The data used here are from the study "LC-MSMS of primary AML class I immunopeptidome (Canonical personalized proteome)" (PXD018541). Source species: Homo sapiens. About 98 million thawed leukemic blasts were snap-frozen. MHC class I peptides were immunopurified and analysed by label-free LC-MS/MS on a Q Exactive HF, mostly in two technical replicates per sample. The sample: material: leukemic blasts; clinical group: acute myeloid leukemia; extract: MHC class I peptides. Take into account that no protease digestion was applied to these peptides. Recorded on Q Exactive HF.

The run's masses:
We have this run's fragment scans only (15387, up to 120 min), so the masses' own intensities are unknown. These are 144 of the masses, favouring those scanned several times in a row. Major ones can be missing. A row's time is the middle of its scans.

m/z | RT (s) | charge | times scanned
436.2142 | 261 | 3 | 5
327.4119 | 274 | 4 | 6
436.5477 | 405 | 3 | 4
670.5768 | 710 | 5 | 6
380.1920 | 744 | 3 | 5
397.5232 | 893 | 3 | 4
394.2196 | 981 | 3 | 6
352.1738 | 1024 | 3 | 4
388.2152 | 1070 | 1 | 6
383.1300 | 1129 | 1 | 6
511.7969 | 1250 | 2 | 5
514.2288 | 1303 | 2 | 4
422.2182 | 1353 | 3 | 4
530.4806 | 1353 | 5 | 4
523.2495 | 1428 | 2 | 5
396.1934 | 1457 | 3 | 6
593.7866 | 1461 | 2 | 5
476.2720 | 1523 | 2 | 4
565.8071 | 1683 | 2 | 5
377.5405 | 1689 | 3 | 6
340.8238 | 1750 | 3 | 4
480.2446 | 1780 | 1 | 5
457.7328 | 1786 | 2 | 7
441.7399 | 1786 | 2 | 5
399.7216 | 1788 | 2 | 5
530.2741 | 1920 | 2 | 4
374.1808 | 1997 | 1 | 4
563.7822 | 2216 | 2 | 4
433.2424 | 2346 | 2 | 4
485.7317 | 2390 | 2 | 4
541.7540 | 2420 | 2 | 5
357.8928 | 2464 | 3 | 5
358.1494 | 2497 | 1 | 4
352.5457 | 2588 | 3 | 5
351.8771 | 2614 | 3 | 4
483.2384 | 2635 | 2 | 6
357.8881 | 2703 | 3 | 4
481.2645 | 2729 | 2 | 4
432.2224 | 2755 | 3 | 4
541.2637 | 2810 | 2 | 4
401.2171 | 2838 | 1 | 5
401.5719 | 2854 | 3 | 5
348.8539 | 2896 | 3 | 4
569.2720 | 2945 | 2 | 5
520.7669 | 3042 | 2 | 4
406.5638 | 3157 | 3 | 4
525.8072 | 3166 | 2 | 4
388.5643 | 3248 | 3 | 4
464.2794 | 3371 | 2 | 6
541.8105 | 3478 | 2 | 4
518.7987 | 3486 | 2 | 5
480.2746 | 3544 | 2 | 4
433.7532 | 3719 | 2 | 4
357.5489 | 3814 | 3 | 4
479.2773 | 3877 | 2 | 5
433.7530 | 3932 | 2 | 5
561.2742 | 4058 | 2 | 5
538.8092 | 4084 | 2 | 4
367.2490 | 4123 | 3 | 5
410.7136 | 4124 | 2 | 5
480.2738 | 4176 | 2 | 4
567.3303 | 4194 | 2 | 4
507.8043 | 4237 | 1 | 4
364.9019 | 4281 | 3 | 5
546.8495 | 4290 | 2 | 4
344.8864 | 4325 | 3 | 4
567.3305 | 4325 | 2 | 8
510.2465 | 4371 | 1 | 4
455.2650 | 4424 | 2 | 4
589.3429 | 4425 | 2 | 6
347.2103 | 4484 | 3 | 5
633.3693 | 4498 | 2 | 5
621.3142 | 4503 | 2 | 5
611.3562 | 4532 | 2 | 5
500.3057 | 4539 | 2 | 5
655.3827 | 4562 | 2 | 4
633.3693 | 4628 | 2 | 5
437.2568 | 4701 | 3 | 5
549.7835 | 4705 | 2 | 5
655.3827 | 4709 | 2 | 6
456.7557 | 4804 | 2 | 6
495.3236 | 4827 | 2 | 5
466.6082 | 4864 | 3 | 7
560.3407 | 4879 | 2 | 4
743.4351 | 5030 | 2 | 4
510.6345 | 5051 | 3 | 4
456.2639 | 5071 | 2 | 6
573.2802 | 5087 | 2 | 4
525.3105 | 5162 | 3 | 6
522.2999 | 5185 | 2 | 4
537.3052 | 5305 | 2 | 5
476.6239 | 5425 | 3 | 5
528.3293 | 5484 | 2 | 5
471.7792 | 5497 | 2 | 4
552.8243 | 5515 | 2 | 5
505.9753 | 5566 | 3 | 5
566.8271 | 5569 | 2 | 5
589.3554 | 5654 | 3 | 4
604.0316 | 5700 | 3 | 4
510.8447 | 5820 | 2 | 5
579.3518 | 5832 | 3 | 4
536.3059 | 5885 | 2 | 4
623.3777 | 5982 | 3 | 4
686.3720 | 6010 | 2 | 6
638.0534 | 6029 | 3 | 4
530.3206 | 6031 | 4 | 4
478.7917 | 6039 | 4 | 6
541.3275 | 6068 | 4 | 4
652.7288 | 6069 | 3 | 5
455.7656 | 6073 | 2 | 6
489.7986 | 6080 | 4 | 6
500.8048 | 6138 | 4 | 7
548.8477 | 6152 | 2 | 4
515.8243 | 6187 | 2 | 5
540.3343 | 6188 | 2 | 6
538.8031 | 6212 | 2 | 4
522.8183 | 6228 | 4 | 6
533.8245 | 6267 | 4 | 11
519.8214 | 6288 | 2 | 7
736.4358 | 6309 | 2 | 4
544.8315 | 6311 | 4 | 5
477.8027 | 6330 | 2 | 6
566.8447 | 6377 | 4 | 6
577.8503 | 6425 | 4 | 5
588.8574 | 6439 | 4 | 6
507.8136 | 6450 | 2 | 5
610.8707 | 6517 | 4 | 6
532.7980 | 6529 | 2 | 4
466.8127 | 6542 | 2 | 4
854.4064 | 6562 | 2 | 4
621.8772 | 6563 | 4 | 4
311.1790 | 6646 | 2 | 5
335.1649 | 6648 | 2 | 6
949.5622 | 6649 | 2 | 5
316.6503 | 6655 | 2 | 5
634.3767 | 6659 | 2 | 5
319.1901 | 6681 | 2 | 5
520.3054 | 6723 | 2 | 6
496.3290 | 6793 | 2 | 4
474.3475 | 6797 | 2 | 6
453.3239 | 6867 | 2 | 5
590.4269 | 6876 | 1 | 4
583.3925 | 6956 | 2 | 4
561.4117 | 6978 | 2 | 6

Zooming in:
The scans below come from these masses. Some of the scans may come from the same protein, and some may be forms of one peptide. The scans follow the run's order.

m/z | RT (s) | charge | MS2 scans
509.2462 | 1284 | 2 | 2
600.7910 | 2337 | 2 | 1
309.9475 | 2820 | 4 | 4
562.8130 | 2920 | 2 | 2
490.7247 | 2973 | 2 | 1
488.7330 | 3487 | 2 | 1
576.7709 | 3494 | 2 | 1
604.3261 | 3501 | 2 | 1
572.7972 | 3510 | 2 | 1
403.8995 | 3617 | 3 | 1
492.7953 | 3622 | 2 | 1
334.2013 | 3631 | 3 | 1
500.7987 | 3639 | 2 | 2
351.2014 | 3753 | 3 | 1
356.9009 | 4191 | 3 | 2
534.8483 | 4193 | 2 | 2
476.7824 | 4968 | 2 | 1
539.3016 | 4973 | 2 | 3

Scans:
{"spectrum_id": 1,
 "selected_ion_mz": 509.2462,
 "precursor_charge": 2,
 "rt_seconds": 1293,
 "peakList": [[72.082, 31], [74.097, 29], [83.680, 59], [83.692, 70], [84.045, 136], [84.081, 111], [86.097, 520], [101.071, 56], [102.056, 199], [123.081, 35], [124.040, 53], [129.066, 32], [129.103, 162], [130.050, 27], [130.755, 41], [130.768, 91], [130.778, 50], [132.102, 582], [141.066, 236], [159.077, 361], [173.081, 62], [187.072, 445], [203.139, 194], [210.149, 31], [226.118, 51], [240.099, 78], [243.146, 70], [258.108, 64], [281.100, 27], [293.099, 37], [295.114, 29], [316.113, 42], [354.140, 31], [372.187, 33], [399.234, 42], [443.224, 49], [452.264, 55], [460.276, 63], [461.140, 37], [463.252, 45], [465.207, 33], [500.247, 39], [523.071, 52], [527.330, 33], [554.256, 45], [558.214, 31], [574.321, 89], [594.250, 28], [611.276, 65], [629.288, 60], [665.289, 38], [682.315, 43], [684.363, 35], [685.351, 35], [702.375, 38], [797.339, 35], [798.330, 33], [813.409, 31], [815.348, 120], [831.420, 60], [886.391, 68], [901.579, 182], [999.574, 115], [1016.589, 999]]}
Top candidate: GEEQNKEAL
ID confidence: firm
Other possibilities: none in contention
Interpreted peaks: 84.045 = immonium E-18, 84.081 = immonium K-17, 86.097 = immonium L/I, 101.071 = immonium Q, 102.056 = immonium E, 132.102 = y1, 159.077 = a2, 187.072 = b2, 203.139 = y2, 240.099 = EQ-18 internal, 243.146 = NK internal, 258.108 = EQ internal, 316.113 = b3, 372.187 = NKE internal, 443.224 = NKEA internal, 460.276 = y4, 500.247 = p-18^2, 558.214 = b5, 574.321 = y5, 684.363 = y6-18, 685.351 = y6-17, 702.375 = y6, 797.339 = b7-18, 798.330 = b7-17, 813.409 = y7-18, 815.348 = b7, 831.420 = y7, 886.391 = b8

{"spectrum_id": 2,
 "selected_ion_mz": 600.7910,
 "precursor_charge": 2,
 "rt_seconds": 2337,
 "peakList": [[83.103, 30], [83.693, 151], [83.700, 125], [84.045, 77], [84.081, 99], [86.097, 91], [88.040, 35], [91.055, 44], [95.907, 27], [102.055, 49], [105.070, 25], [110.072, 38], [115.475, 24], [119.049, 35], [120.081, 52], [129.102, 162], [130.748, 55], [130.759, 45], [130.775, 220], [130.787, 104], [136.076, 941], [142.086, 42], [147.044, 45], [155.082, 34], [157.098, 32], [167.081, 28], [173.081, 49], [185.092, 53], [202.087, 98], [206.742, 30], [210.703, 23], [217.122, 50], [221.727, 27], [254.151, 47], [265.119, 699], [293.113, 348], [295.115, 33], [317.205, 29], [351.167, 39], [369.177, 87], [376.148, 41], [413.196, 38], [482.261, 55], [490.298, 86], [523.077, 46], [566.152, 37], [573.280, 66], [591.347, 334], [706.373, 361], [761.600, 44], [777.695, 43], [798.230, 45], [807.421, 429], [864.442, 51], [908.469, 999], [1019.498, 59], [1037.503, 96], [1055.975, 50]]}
Top candidate: YETTDTTTRL
ID confidence: firm
Other possibilities: none in contention
Interpreted peaks: 84.045 = immonium E-18, 86.097 = immonium L/I, 88.040 = immonium D, 102.055 = immonium E, 136.076 = immonium Y, 265.119 = a2, 293.113 = b2, 376.148 = b3-18, 490.298 = y4, 591.347 = y5, 706.373 = y6, 807.421 = y7, 908.469 = y8, 1019.498 = y9-18, 1037.503 = y9

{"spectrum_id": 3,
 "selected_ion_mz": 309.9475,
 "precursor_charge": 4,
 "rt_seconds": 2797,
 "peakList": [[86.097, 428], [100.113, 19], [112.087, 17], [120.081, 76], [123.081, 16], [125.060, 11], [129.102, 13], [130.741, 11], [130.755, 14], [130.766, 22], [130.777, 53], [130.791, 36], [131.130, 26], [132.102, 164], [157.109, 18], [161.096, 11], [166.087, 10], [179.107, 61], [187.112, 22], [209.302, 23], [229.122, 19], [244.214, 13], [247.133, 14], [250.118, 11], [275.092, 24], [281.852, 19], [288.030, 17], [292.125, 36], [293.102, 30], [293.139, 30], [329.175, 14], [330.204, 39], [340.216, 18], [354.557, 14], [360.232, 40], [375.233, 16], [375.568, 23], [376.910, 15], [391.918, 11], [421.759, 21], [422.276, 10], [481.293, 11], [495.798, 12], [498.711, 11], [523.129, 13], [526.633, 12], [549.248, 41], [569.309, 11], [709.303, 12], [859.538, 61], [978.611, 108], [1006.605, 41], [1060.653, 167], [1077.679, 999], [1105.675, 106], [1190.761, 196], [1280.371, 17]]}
Top candidate: RRYVRKFVL
ID confidence: good
Other possibilities: none in contention
Interpreted peaks: 86.097 = immonium L/I, 112.087 = immonium R-17, 120.081 = immonium F, 132.102 = y1, 157.109 = b2^2, 421.759 = b6-17^2, 859.538 = b6, 978.611 = a7, 1006.605 = b7, 1077.679 = a8, 1105.675 = b8

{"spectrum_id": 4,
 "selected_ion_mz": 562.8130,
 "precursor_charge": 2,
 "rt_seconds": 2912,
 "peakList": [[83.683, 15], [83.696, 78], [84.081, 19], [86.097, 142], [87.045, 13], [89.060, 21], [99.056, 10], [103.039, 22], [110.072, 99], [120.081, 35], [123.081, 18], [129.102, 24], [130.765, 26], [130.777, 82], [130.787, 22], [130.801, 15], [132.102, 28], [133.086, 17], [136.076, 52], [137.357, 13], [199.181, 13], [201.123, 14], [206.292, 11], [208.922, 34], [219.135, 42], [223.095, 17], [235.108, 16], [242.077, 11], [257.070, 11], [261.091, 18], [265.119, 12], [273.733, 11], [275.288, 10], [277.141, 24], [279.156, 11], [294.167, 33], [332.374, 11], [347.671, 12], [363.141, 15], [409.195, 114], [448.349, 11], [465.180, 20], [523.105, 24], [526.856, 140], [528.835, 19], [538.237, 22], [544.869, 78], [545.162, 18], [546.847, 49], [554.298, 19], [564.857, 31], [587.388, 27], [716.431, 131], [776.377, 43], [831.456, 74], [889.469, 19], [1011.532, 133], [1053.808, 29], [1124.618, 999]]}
Top candidate: HRDERVLSL
ID confidence: firm
Other possibilities: none in contention
Interpreted peaks: 86.097 = immonium L/I, 110.072 = immonium H, 132.102 = y1, 201.123 = y2-18, 219.135 = y2, 277.141 = b2-17, 294.167 = b2, 347.671 = b5^2, 409.195 = b3, 538.237 = b4, 554.298 = p-17^2, 587.388 = y5, 716.431 = y6, 776.377 = b6-17, 831.456 = y7, 889.469 = b7-17, 1124.618 = p

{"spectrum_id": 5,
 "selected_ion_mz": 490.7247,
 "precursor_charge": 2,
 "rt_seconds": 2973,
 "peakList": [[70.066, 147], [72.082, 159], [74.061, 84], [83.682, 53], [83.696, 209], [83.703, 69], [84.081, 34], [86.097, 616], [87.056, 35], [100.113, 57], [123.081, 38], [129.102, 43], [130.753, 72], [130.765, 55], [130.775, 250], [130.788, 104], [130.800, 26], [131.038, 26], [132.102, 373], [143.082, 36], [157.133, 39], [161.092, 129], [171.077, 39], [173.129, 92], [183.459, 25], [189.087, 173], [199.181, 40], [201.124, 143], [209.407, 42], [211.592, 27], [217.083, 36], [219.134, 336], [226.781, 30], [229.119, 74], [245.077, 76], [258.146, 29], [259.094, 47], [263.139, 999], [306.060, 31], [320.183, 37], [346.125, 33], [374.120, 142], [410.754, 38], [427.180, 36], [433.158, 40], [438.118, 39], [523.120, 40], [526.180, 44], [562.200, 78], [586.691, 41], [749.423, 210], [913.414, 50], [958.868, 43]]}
Top candidate: STDEEVTSL
ID confidence: firm
Other possibilities: none in contention
Interpreted peaks: 72.082 = immonium V, 74.061 = immonium T, 86.097 = immonium L/I, 132.102 = y1, 161.092 = a2, 171.077 = b2-18, 189.087 = b2, 201.124 = y2-18, 219.134 = y2, 320.183 = y3, 346.125 = TDE internal, 374.120 = DEE internal, 433.158 = b4, 562.200 = b5

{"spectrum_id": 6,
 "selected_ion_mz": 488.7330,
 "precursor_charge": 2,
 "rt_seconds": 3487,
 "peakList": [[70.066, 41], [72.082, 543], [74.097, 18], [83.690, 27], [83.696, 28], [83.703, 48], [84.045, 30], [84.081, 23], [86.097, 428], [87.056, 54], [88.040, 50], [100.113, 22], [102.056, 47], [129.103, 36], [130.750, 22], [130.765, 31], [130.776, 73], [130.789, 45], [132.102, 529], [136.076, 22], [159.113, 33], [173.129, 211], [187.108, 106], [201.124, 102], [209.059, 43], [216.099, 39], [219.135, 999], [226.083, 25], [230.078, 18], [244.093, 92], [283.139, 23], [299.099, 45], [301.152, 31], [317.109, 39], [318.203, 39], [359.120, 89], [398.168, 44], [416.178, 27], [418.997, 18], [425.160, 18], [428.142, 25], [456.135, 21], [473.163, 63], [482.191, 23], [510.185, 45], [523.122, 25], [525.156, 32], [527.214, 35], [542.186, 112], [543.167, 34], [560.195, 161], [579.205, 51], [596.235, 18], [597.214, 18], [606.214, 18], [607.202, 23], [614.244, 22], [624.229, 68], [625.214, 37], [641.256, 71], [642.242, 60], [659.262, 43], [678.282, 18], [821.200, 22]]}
Top candidate: NEDNSVVSL
ID confidence: firm
Other possibilities: none in contention
Interpreted peaks: 72.082 = immonium V, 84.045 = immonium E-18, 86.097 = immonium L/I, 87.056 = a1, 88.040 = immonium D, 102.056 = immonium E, 132.102 = y1, 159.113 = SV-28 internal, 187.108 = SV internal, 201.124 = y2-18, 216.099 = a2, 219.135 = y2, 226.083 = b2-18, 230.078 = DN internal, 244.093 = b2, 283.139 = NSV-18 internal, 299.099 = DNS-18 internal, 301.152 = NSV internal, 317.109 = DNS internal, 318.203 = y3, 359.120 = b3, 416.178 = DNSV internal, 456.135 = b4-17, 473.163 = b4, 542.186 = b5-18, 543.167 = b5-17, 560.195 = b5, 641.256 = b6-18, 642.242 = b6-17, 659.262 = b6

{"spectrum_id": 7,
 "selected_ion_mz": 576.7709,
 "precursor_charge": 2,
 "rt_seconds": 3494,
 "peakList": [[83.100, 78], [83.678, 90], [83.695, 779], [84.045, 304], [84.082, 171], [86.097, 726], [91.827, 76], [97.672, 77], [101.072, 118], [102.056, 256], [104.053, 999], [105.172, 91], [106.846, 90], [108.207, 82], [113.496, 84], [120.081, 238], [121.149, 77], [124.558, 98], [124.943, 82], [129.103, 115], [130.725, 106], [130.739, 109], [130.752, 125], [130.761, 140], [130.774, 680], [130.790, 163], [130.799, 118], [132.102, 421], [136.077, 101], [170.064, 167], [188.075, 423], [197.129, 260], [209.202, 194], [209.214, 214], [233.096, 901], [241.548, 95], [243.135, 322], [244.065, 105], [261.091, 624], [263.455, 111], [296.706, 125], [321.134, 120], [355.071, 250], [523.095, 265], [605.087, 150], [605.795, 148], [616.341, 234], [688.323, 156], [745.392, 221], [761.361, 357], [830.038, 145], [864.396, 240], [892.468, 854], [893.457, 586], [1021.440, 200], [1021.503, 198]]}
Top candidate: MEFERQAEI
ID confidence: firm
Other possibilities: none in contention
Interpreted peaks: 84.045 = immonium E-18, 86.097 = immonium L/I, 101.072 = immonium Q, 102.056 = immonium E, 104.053 = immonium M, 120.081 = immonium F, 132.102 = y1, 233.096 = a2, 243.135 = y2-18, 261.091 = b2, 616.341 = y5, 745.392 = y6, 892.468 = y7, 1021.440 = b8, 1021.503 = y8

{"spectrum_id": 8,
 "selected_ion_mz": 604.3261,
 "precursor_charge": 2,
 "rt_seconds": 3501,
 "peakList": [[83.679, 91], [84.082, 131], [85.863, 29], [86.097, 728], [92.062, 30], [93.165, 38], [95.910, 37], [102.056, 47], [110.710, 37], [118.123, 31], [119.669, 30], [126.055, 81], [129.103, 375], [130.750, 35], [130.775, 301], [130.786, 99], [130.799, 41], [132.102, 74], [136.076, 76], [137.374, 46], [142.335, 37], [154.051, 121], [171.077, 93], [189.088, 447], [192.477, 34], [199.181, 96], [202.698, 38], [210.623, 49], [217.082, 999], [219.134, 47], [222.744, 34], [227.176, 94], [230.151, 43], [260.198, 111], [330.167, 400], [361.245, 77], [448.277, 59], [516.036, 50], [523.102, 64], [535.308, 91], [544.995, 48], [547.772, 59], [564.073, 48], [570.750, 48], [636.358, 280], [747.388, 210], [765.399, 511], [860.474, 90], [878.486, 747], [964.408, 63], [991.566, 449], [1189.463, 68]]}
Top candidate: SEILETSSTKL
ID confidence: firm
Other possibilities: none in contention
Interpreted peaks: 84.082 = immonium K-17, 86.097 = immonium L/I, 102.056 = immonium E, 132.102 = y1, 189.088 = a2, 199.181 = IL-28 internal, 217.082 = b2, 227.176 = IL internal, 230.151 = TK internal, 260.198 = y2, 330.167 = b3, 361.245 = y3, 448.277 = y4, 535.308 = y5, 636.358 = y6, 747.388 = y7-18, 765.399 = y7, 860.474 = y8-18, 878.486 = y8, 991.566 = y9

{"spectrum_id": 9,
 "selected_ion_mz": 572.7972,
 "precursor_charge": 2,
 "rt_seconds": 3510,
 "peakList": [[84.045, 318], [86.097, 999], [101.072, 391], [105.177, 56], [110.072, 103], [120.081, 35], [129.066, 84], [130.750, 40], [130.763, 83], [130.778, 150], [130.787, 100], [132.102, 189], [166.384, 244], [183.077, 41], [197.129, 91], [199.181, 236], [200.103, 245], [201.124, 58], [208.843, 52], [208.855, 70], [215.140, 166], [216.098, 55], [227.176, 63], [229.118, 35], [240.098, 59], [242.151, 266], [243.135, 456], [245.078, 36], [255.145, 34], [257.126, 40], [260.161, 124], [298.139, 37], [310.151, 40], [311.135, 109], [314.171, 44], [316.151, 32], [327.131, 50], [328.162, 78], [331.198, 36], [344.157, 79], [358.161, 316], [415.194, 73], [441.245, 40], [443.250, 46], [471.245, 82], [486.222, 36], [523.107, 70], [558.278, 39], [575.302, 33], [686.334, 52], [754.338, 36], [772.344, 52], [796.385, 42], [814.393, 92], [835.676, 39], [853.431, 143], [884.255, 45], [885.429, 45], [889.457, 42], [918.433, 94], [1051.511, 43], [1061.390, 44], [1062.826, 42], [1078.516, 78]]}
Top candidate: IEDLSQQAQL
ID confidence: firm
Other possibilities: none in contention
Interpreted peaks: 84.045 = immonium E-18, 86.097 = immonium L/I, 101.072 = immonium Q, 132.102 = y1, 215.140 = a2, 242.151 = y2-18, 243.135 = b2, 260.161 = y2, 298.139 = DLS-18 internal, 314.171 = y3-17, 316.151 = DLS internal, 328.162 = QQA internal, 331.198 = y3, 344.157 = SQQ internal, 358.161 = b3, 415.194 = SQQA internal, 441.245 = y4-18, 443.250 = a4, 471.245 = b4, 558.278 = b5, 686.334 = b6, 796.385 = b7-18, 814.393 = b7, 885.429 = b8

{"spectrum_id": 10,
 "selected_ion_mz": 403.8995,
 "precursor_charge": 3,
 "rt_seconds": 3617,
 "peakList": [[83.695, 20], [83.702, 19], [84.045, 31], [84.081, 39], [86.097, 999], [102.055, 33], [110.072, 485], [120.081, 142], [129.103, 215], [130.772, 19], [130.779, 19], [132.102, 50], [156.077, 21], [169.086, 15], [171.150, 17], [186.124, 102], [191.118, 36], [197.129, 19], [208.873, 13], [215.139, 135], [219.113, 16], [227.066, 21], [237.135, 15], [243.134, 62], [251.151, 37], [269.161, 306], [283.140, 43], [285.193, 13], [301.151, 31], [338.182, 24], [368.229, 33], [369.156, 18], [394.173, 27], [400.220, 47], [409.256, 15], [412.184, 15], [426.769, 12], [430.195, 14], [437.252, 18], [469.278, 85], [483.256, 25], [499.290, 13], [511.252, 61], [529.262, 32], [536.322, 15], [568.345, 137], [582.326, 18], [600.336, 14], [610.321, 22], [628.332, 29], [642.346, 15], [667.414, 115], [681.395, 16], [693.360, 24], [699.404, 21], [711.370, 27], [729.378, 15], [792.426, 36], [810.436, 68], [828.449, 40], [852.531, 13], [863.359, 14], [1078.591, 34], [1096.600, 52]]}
Top candidate: IEDGKVVTVHL
ID confidence: firm
Other possibilities: none in contention
Interpreted peaks: 84.045 = immonium E-18, 84.081 = immonium K-17, 86.097 = immonium L/I, 102.055 = immonium E, 110.072 = immonium H, 132.102 = y1, 186.124 = GK internal, 215.139 = a2, 237.135 = VH internal, 243.134 = b2, 251.151 = y2-18, 269.161 = y2, 285.193 = GKV internal, 301.151 = DGK internal, 338.182 = TVH internal, 368.229 = y3, 400.220 = DGKV internal, 426.769 = y8^2, 430.195 = EDGK internal, 437.252 = VTVH internal, 469.278 = y4, 568.345 = y5, 642.346 = b6, 667.414 = y6, 852.531 = y8, 1078.591 = b10, 1096.600 = y10

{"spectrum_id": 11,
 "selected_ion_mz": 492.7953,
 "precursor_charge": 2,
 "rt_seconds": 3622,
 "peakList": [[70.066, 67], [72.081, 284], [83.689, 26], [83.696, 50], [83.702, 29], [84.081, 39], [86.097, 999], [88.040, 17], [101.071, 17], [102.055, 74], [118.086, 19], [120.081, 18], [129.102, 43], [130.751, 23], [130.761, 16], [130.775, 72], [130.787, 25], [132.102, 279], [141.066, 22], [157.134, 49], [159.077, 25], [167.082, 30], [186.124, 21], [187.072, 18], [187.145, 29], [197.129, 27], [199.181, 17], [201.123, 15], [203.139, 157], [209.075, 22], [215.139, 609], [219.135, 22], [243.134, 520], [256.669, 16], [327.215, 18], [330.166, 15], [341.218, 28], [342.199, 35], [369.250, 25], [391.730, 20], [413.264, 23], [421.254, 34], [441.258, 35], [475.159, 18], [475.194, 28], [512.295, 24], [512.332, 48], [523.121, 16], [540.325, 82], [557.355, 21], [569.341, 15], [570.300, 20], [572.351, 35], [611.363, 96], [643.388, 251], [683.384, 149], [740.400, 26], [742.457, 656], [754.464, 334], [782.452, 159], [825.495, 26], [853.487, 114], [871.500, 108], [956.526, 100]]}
Top candidate: LEVARNVAL
ID confidence: firm
Other possibilities: none in contention
Interpreted peaks: 72.081 = immonium V, 86.097 = immonium L/I, 102.055 = immonium E, 132.102 = y1, 203.139 = y2, 215.139 = a2, 243.134 = b2, 327.215 = VAR internal, 342.199 = b3, 391.730 = b7^2, 441.258 = VARN internal, 569.341 = b5, 572.351 = y5, 643.388 = y6, 683.384 = b6, 742.457 = y7, 782.452 = b7, 825.495 = a8, 853.487 = b8, 871.500 = y8

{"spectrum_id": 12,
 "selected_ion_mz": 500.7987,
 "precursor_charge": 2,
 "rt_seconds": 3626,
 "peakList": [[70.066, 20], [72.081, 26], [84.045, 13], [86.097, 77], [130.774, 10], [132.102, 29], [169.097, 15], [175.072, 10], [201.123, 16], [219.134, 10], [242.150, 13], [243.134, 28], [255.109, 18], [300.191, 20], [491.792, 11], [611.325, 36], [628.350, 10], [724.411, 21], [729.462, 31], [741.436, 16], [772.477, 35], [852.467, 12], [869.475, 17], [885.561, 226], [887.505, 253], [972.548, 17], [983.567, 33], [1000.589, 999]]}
Top candidate: DRTVRLQL
ID confidence: firm
Other possibilities: none in contention
Interpreted peaks: 72.081 = immonium V, 84.045 = immonium Q-17, 86.097 = immonium L/I, 132.102 = y1, 242.150 = y2-18, 243.134 = y2-17, 255.109 = b2-17, 491.792 = p-18^2, 611.325 = b5-17, 628.350 = b5, 724.411 = b6-17, 729.462 = y6, 741.436 = b6, 852.467 = b7-17, 885.561 = y7, 1000.589 = p

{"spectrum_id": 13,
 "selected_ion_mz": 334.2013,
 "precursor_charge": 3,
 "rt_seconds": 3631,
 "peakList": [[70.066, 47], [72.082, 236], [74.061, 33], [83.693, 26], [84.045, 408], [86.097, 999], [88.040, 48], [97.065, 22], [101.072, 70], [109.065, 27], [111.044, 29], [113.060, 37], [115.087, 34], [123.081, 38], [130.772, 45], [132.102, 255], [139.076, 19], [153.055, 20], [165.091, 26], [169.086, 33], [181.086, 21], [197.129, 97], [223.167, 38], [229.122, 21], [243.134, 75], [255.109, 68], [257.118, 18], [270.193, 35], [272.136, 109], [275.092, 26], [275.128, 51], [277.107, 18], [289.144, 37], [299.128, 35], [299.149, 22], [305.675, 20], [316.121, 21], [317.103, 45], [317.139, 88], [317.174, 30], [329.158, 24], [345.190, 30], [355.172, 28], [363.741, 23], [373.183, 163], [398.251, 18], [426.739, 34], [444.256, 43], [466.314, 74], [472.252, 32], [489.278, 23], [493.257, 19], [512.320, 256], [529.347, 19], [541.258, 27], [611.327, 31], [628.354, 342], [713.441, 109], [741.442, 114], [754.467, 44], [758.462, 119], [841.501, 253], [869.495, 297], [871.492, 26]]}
The same neutral mass as scan 12, at another charge and at about the same time. Shared peaks include that scan's b5, b6 and y1.
Top candidate: DRTVRLQL
ID confidence: firm
Other possibilities: none in contention
Interpreted peaks: 72.082 = immonium V, 74.061 = immonium T, 84.045 = immonium Q-17, 86.097 = immonium L/I, 88.040 = a1, 101.072 = immonium Q, 132.102 = y1, 243.134 = y2-17, 255.109 = b2-17, 270.193 = RL internal, 272.136 = b2, 305.675 = b5-18^2, 345.190 = a3, 355.172 = b3-18, 373.183 = b3, 398.251 = RLQ internal, 426.739 = b7-17^2, 444.256 = a4, 472.252 = b4, 512.320 = y4-17, 529.347 = y4, 611.327 = b5-17, 628.354 = b5, 713.441 = a6, 741.442 = b6, 841.501 = a7, 869.495 = b7

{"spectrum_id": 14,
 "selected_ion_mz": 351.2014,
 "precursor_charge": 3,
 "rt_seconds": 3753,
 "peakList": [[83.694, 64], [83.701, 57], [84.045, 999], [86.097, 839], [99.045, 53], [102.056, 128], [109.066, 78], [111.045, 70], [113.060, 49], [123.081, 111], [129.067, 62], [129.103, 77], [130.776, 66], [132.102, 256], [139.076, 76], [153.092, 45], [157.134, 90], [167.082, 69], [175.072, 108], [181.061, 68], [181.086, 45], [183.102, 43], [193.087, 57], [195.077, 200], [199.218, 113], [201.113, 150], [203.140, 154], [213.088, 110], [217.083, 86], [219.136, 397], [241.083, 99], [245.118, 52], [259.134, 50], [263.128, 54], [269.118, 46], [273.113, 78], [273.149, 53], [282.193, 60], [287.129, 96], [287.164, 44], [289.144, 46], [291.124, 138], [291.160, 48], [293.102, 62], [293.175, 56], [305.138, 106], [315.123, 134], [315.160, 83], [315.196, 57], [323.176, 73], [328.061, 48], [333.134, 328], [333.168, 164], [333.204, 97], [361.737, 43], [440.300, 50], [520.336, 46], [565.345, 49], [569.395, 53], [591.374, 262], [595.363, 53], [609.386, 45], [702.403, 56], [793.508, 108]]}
Top candidate: EEALRLHAL
ID confidence: firm
Other possibilities: none in contention
Interpreted peaks: 84.045 = immonium E-18, 86.097 = immonium L/I, 102.056 = a1, 132.102 = y1, 203.140 = y2, 241.083 = b2-18, 291.160 = b5-18^2, 361.737 = y6^2, 520.336 = LRLH internal, 609.386 = y5, 793.508 = y7

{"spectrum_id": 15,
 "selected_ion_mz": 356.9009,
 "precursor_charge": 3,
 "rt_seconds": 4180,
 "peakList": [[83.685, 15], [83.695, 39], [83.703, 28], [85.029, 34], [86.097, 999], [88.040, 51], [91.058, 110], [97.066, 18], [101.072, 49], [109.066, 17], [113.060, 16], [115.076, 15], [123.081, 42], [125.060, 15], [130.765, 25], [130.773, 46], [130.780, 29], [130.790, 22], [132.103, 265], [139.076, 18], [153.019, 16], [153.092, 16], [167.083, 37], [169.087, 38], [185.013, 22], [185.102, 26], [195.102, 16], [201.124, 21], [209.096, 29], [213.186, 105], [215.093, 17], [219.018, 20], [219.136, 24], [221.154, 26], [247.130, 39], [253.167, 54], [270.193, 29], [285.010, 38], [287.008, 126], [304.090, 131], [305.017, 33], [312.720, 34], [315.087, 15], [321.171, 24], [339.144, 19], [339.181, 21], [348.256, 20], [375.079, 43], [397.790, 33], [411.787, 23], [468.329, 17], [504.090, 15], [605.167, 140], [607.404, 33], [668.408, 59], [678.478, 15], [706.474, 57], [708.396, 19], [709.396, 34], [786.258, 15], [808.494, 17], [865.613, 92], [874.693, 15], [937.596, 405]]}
Top candidate: LRVVRVVDL
ID confidence: firm
Other possibilities: none in contention
Interpreted peaks: 86.097 = immonium L/I, 88.040 = immonium D, 132.103 = y1, 247.130 = y2, 253.167 = b2-17, 270.193 = b2, 312.720 = b5^2, 411.787 = b7^2, 468.329 = b4, 607.404 = b5-17, 706.474 = b6-17, 937.596 = b8

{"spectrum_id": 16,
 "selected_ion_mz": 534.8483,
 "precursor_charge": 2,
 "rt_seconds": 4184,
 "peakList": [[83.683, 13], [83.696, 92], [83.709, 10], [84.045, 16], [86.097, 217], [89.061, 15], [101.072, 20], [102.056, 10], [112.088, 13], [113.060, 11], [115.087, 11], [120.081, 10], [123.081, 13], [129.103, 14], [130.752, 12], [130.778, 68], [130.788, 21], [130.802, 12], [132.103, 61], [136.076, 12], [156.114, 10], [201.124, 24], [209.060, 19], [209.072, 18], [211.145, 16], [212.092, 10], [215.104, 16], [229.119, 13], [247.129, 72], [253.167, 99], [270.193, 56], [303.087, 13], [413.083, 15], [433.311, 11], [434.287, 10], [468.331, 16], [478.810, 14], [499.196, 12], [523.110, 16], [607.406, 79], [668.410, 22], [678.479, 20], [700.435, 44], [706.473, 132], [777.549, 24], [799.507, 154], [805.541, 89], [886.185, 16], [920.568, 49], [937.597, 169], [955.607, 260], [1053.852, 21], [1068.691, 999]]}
The same neutral mass as scan 15, in a different charge state and at about the same time. The peaks in common include that scan's b2, b4, b8, y1 and y2.
Top candidate: LRVVRVVDL
ID confidence: firm
Other possibilities: none in contention
Interpreted peaks: 86.097 = immonium L/I, 112.088 = immonium R-17, 132.103 = y1, 215.104 = VD internal, 229.119 = y2-18, 247.129 = y2, 253.167 = b2-17, 270.193 = b2, 468.331 = b4, 607.406 = b5-17, 700.435 = y6, 706.473 = b6-17, 799.507 = y7, 805.541 = b7-17, 920.568 = b8-17, 937.597 = b8, 955.607 = y8, 1068.691 = p

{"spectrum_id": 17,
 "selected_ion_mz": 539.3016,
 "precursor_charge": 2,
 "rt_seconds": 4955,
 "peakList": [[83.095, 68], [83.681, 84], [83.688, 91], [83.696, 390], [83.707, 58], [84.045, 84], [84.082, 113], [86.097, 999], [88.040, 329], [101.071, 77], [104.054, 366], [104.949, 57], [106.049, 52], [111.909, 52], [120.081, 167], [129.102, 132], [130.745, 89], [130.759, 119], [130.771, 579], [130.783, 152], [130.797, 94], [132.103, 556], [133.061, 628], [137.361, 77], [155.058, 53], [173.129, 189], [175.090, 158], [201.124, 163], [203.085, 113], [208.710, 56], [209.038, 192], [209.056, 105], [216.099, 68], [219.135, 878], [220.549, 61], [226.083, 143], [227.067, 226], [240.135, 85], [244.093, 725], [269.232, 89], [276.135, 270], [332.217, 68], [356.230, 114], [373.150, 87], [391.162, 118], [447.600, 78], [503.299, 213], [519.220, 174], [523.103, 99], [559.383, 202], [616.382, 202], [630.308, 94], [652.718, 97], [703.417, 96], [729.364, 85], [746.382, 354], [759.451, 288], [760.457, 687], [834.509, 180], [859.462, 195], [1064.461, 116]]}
Top candidate: DQFQKVLSL
ID confidence: firm
Other possibilities: none in contention
Interpreted peaks: 84.045 = immonium Q-17, 84.082 = immonium K-17, 86.097 = immonium L/I, 88.040 = a1, 101.071 = immonium Q, 120.081 = immonium F, 132.103 = y1, 201.124 = y2-18, 216.099 = a2, 219.135 = y2, 226.083 = b2-18, 227.067 = b2-17, 244.093 = b2, 276.135 = QF internal, 332.217 = y3, 356.230 = QKV internal, 373.150 = b3-18, 391.162 = b3, 503.299 = FQKV internal, 519.220 = b4, 559.383 = y5, 729.364 = b6-17, 746.382 = b6, 834.509 = y7, 859.462 = b7

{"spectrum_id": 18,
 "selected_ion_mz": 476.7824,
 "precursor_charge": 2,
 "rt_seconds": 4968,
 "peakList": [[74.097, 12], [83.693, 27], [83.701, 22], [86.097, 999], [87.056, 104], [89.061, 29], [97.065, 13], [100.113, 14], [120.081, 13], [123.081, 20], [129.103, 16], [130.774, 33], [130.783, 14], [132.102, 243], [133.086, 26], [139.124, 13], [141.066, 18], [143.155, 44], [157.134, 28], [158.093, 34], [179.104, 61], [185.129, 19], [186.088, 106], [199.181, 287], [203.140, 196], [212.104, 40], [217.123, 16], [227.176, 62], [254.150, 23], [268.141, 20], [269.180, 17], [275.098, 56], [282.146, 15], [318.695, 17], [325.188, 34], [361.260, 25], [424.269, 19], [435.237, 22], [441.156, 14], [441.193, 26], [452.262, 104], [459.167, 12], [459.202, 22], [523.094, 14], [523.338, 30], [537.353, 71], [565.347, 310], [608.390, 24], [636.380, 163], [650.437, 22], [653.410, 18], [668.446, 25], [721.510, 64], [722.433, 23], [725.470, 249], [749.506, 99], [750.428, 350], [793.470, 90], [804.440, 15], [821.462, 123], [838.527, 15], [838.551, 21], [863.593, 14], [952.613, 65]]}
Top candidate: (-17.03)-QRALLANAL
ID confidence: firm
Other possibilities: none in contention
Interpreted peaks: 86.097 = immonium L/I, 87.056 = immonium N, 132.102 = y1, 158.093 = AN-28 internal, 185.129 = y2-18, 186.088 = AN internal, 199.181 = LL-28 internal, 203.140 = y2, 227.176 = LL internal, 268.141 = b2, 318.695 = b6^2, 424.269 = a4, 435.237 = b4-17, 452.262 = b4, 537.353 = a5, 565.347 = b5, 608.390 = a6, 636.380 = b6, 722.433 = a7, 750.428 = b7, 793.470 = a8, 804.440 = b8-17, 821.462 = b8

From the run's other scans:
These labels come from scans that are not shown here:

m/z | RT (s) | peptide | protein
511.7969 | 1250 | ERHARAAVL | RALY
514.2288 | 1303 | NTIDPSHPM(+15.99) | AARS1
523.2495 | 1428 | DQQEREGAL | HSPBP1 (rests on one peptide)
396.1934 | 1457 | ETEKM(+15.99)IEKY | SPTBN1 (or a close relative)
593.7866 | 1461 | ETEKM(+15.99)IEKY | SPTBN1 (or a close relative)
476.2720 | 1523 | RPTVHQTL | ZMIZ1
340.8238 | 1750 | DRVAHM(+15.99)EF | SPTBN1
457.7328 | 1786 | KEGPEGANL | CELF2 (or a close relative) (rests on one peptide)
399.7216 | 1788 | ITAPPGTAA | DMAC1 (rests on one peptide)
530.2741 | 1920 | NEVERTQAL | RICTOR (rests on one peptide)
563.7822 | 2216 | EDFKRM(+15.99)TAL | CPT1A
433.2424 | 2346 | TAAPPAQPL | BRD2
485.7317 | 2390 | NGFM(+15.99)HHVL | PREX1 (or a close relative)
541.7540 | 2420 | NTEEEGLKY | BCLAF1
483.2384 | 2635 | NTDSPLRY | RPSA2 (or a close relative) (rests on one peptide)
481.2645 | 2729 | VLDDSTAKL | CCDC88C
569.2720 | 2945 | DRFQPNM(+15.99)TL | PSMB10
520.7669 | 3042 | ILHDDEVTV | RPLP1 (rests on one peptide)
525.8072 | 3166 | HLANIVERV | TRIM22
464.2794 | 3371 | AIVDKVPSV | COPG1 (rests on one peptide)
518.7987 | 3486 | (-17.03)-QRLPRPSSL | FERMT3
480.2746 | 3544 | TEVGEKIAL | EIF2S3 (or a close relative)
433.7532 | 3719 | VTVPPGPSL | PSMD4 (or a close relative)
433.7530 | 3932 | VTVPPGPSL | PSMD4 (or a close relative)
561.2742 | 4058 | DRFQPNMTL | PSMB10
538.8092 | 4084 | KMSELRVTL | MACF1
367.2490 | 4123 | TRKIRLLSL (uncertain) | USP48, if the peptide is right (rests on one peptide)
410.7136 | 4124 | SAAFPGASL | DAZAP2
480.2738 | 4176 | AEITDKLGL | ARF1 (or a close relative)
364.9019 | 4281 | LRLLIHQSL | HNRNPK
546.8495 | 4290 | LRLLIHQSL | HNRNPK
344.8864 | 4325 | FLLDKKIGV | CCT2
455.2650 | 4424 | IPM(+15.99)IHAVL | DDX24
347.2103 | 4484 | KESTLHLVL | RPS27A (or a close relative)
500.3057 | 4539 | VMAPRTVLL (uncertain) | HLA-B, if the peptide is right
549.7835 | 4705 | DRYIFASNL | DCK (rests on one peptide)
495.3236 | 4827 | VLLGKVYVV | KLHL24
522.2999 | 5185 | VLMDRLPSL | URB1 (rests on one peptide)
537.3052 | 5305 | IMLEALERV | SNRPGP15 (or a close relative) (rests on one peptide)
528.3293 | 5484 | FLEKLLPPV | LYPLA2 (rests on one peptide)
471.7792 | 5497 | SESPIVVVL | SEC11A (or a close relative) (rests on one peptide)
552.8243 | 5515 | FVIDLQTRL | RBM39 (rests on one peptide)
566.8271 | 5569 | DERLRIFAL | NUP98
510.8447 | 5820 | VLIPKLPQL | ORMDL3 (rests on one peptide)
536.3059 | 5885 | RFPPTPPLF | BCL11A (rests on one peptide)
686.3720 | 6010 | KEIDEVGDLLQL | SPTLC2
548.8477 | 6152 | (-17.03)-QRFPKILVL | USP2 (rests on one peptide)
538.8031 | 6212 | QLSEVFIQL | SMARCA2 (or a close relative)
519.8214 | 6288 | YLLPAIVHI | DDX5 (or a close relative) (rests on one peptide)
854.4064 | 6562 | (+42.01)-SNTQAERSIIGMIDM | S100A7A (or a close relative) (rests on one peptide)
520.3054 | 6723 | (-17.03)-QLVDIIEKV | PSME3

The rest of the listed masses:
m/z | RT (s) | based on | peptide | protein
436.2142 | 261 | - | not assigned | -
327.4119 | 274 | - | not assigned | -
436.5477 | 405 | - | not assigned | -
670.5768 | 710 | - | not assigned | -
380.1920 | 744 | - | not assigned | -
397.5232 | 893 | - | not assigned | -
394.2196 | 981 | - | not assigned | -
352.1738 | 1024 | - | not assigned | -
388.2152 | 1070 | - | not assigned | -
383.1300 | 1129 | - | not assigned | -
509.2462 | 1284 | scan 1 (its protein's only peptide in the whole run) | GEEQNKEAL | YWHAE (rests on one peptide)
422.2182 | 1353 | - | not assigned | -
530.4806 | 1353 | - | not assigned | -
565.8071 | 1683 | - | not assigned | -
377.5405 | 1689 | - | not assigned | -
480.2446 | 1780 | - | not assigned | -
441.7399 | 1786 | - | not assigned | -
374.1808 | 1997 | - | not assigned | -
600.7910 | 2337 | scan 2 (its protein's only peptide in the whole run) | YETTDTTTRL | XPO7 (rests on one peptide)
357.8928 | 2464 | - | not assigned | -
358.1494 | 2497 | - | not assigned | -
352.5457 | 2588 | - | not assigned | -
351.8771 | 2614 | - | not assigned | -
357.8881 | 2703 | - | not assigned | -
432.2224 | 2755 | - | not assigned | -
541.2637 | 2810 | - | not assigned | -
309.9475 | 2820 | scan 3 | RRYVRKFVL | CHMP2A
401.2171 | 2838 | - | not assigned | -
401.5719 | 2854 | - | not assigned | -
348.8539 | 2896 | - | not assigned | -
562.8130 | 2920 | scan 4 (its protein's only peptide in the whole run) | HRDERVLSL | SPIN2A (or a close relative) (rests on one peptide)
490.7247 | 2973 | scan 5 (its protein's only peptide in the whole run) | STDEEVTSL | TCEA1 (rests on one peptide)
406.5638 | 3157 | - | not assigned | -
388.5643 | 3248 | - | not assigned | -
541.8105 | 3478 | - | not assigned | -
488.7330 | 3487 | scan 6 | NEDNSVVSL | VCP
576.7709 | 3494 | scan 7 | MEFERQAEI | CHMP2A
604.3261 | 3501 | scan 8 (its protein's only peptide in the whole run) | SEILETSSTKL | BCOR (rests on one peptide)
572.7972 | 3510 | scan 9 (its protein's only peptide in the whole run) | IEDLSQQAQL | NACA (rests on one peptide)
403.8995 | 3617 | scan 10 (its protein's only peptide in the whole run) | IEDGKVVTVHL | NUDC (rests on one peptide)
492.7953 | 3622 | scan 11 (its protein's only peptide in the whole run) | LEVARNVAL | IPO4 (rests on one peptide)
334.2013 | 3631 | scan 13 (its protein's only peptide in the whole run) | DRTVRLQL | RAB6A (or a close relative) (rests on one peptide)
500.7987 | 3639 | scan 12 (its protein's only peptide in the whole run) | DRTVRLQL | RAB6A (or a close relative) (rests on one peptide)
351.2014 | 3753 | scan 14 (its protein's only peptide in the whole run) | EEALRLHAL | RHPN1 (rests on one peptide)
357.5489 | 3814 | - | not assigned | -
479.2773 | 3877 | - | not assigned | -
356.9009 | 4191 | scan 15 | LRVVRVVDL | FBXO38
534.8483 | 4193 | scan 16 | LRVVRVVDL | FBXO38
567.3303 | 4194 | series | probably a PEG-type polymer or detergent, in a series 44.026 Da apart in neutral mass | -
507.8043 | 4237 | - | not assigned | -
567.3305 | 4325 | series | probably a PEG-type polymer or detergent, in a series 44.026 Da apart in neutral mass | -
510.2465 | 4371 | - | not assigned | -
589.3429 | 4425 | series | probably a PEG-type polymer or detergent, in a series 44.026 Da apart in neutral mass | -
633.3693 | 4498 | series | probably a PEG-type polymer or detergent, in a series 44.026 Da apart in neutral mass | -
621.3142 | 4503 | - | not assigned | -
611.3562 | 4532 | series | probably a PEG-type polymer or detergent, in a series 44.026 Da apart in neutral mass | -
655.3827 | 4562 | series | probably a PEG-type polymer or detergent, in a series 44.026 Da apart in neutral mass | -
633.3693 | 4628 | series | probably a PEG-type polymer or detergent, in a series 44.026 Da apart in neutral mass | -
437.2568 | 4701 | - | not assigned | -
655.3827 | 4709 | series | probably a PEG-type polymer or detergent, in a series 44.026 Da apart in neutral mass | -
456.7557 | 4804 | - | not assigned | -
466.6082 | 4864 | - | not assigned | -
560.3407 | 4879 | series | probably a PEG-type polymer or detergent, in a series 44.026 Da apart in neutral mass | -
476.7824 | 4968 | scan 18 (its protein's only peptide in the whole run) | (-17.03)-QRALLANAL | TMEM33 (rests on one peptide)
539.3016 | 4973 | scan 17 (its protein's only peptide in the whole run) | DQFQKVLSL | ELP2 (rests on one peptide)
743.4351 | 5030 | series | probably a PEG-type polymer or detergent, in a series 44.026 Da apart in neutral mass | -
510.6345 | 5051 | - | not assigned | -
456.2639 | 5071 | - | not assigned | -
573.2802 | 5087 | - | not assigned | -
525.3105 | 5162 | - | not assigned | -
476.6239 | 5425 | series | probably a PEG-type polymer or detergent, in a series 44.026 Da apart in neutral mass | -
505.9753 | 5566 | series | probably a PEG-type polymer or detergent, in a series 44.026 Da apart in neutral mass | -
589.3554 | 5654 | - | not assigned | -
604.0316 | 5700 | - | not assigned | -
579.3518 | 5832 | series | probably a PEG-type polymer or detergent, in a series 44.026 Da apart in neutral mass | -
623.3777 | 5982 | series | probably a PEG-type polymer or detergent, in a series 44.026 Da apart in neutral mass | -
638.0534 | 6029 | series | probably a PEG-type polymer or detergent, in a series 44.026 Da apart in neutral mass | -
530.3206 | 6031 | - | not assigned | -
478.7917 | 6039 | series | probably a PEG-type polymer or detergent, in a series 44.026 Da apart in neutral mass | -
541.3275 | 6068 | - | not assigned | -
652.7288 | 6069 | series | probably a PEG-type polymer or detergent, in a series 44.026 Da apart in neutral mass | -
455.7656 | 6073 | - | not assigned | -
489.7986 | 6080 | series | probably a PEG-type polymer or detergent, in a series 44.026 Da apart in neutral mass | -
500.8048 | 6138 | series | probably a PEG-type polymer or detergent, in a series 44.026 Da apart in neutral mass | -
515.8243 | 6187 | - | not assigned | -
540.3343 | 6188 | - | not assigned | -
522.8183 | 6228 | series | probably a PEG-type polymer or detergent, in a series 44.026 Da apart in neutral mass | -
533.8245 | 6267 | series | probably a PEG-type polymer or detergent, in a series 44.026 Da apart in neutral mass | -
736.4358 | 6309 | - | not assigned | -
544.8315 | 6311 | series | probably a PEG-type polymer or detergent, in a series 44.026 Da apart in neutral mass | -
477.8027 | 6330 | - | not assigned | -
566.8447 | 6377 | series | probably a PEG-type polymer or detergent, in a series 44.026 Da apart in neutral mass | -
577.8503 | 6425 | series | probably a PEG-type polymer or detergent, in a series 44.026 Da apart in neutral mass | -
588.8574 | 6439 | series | probably a PEG-type polymer or detergent, in a series 44.026 Da apart in neutral mass | -
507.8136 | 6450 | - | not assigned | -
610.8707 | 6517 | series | probably a PEG-type polymer or detergent, in a series 44.026 Da apart in neutral mass | -
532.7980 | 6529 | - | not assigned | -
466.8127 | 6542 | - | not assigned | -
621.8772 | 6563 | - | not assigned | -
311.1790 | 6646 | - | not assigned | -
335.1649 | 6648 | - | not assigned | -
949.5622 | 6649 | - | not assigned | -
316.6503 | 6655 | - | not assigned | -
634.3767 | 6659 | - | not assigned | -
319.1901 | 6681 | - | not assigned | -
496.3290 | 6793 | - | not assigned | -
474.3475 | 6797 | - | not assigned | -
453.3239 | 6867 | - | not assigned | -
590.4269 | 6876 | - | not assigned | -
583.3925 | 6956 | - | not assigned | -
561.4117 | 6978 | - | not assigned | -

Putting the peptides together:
- Scans 3 and 7: 2 peptides of Charged multivesicular body protein 2a (CHMP2A, O43633). These scans cover residues 70-78 and 127-135 of its 222 residues.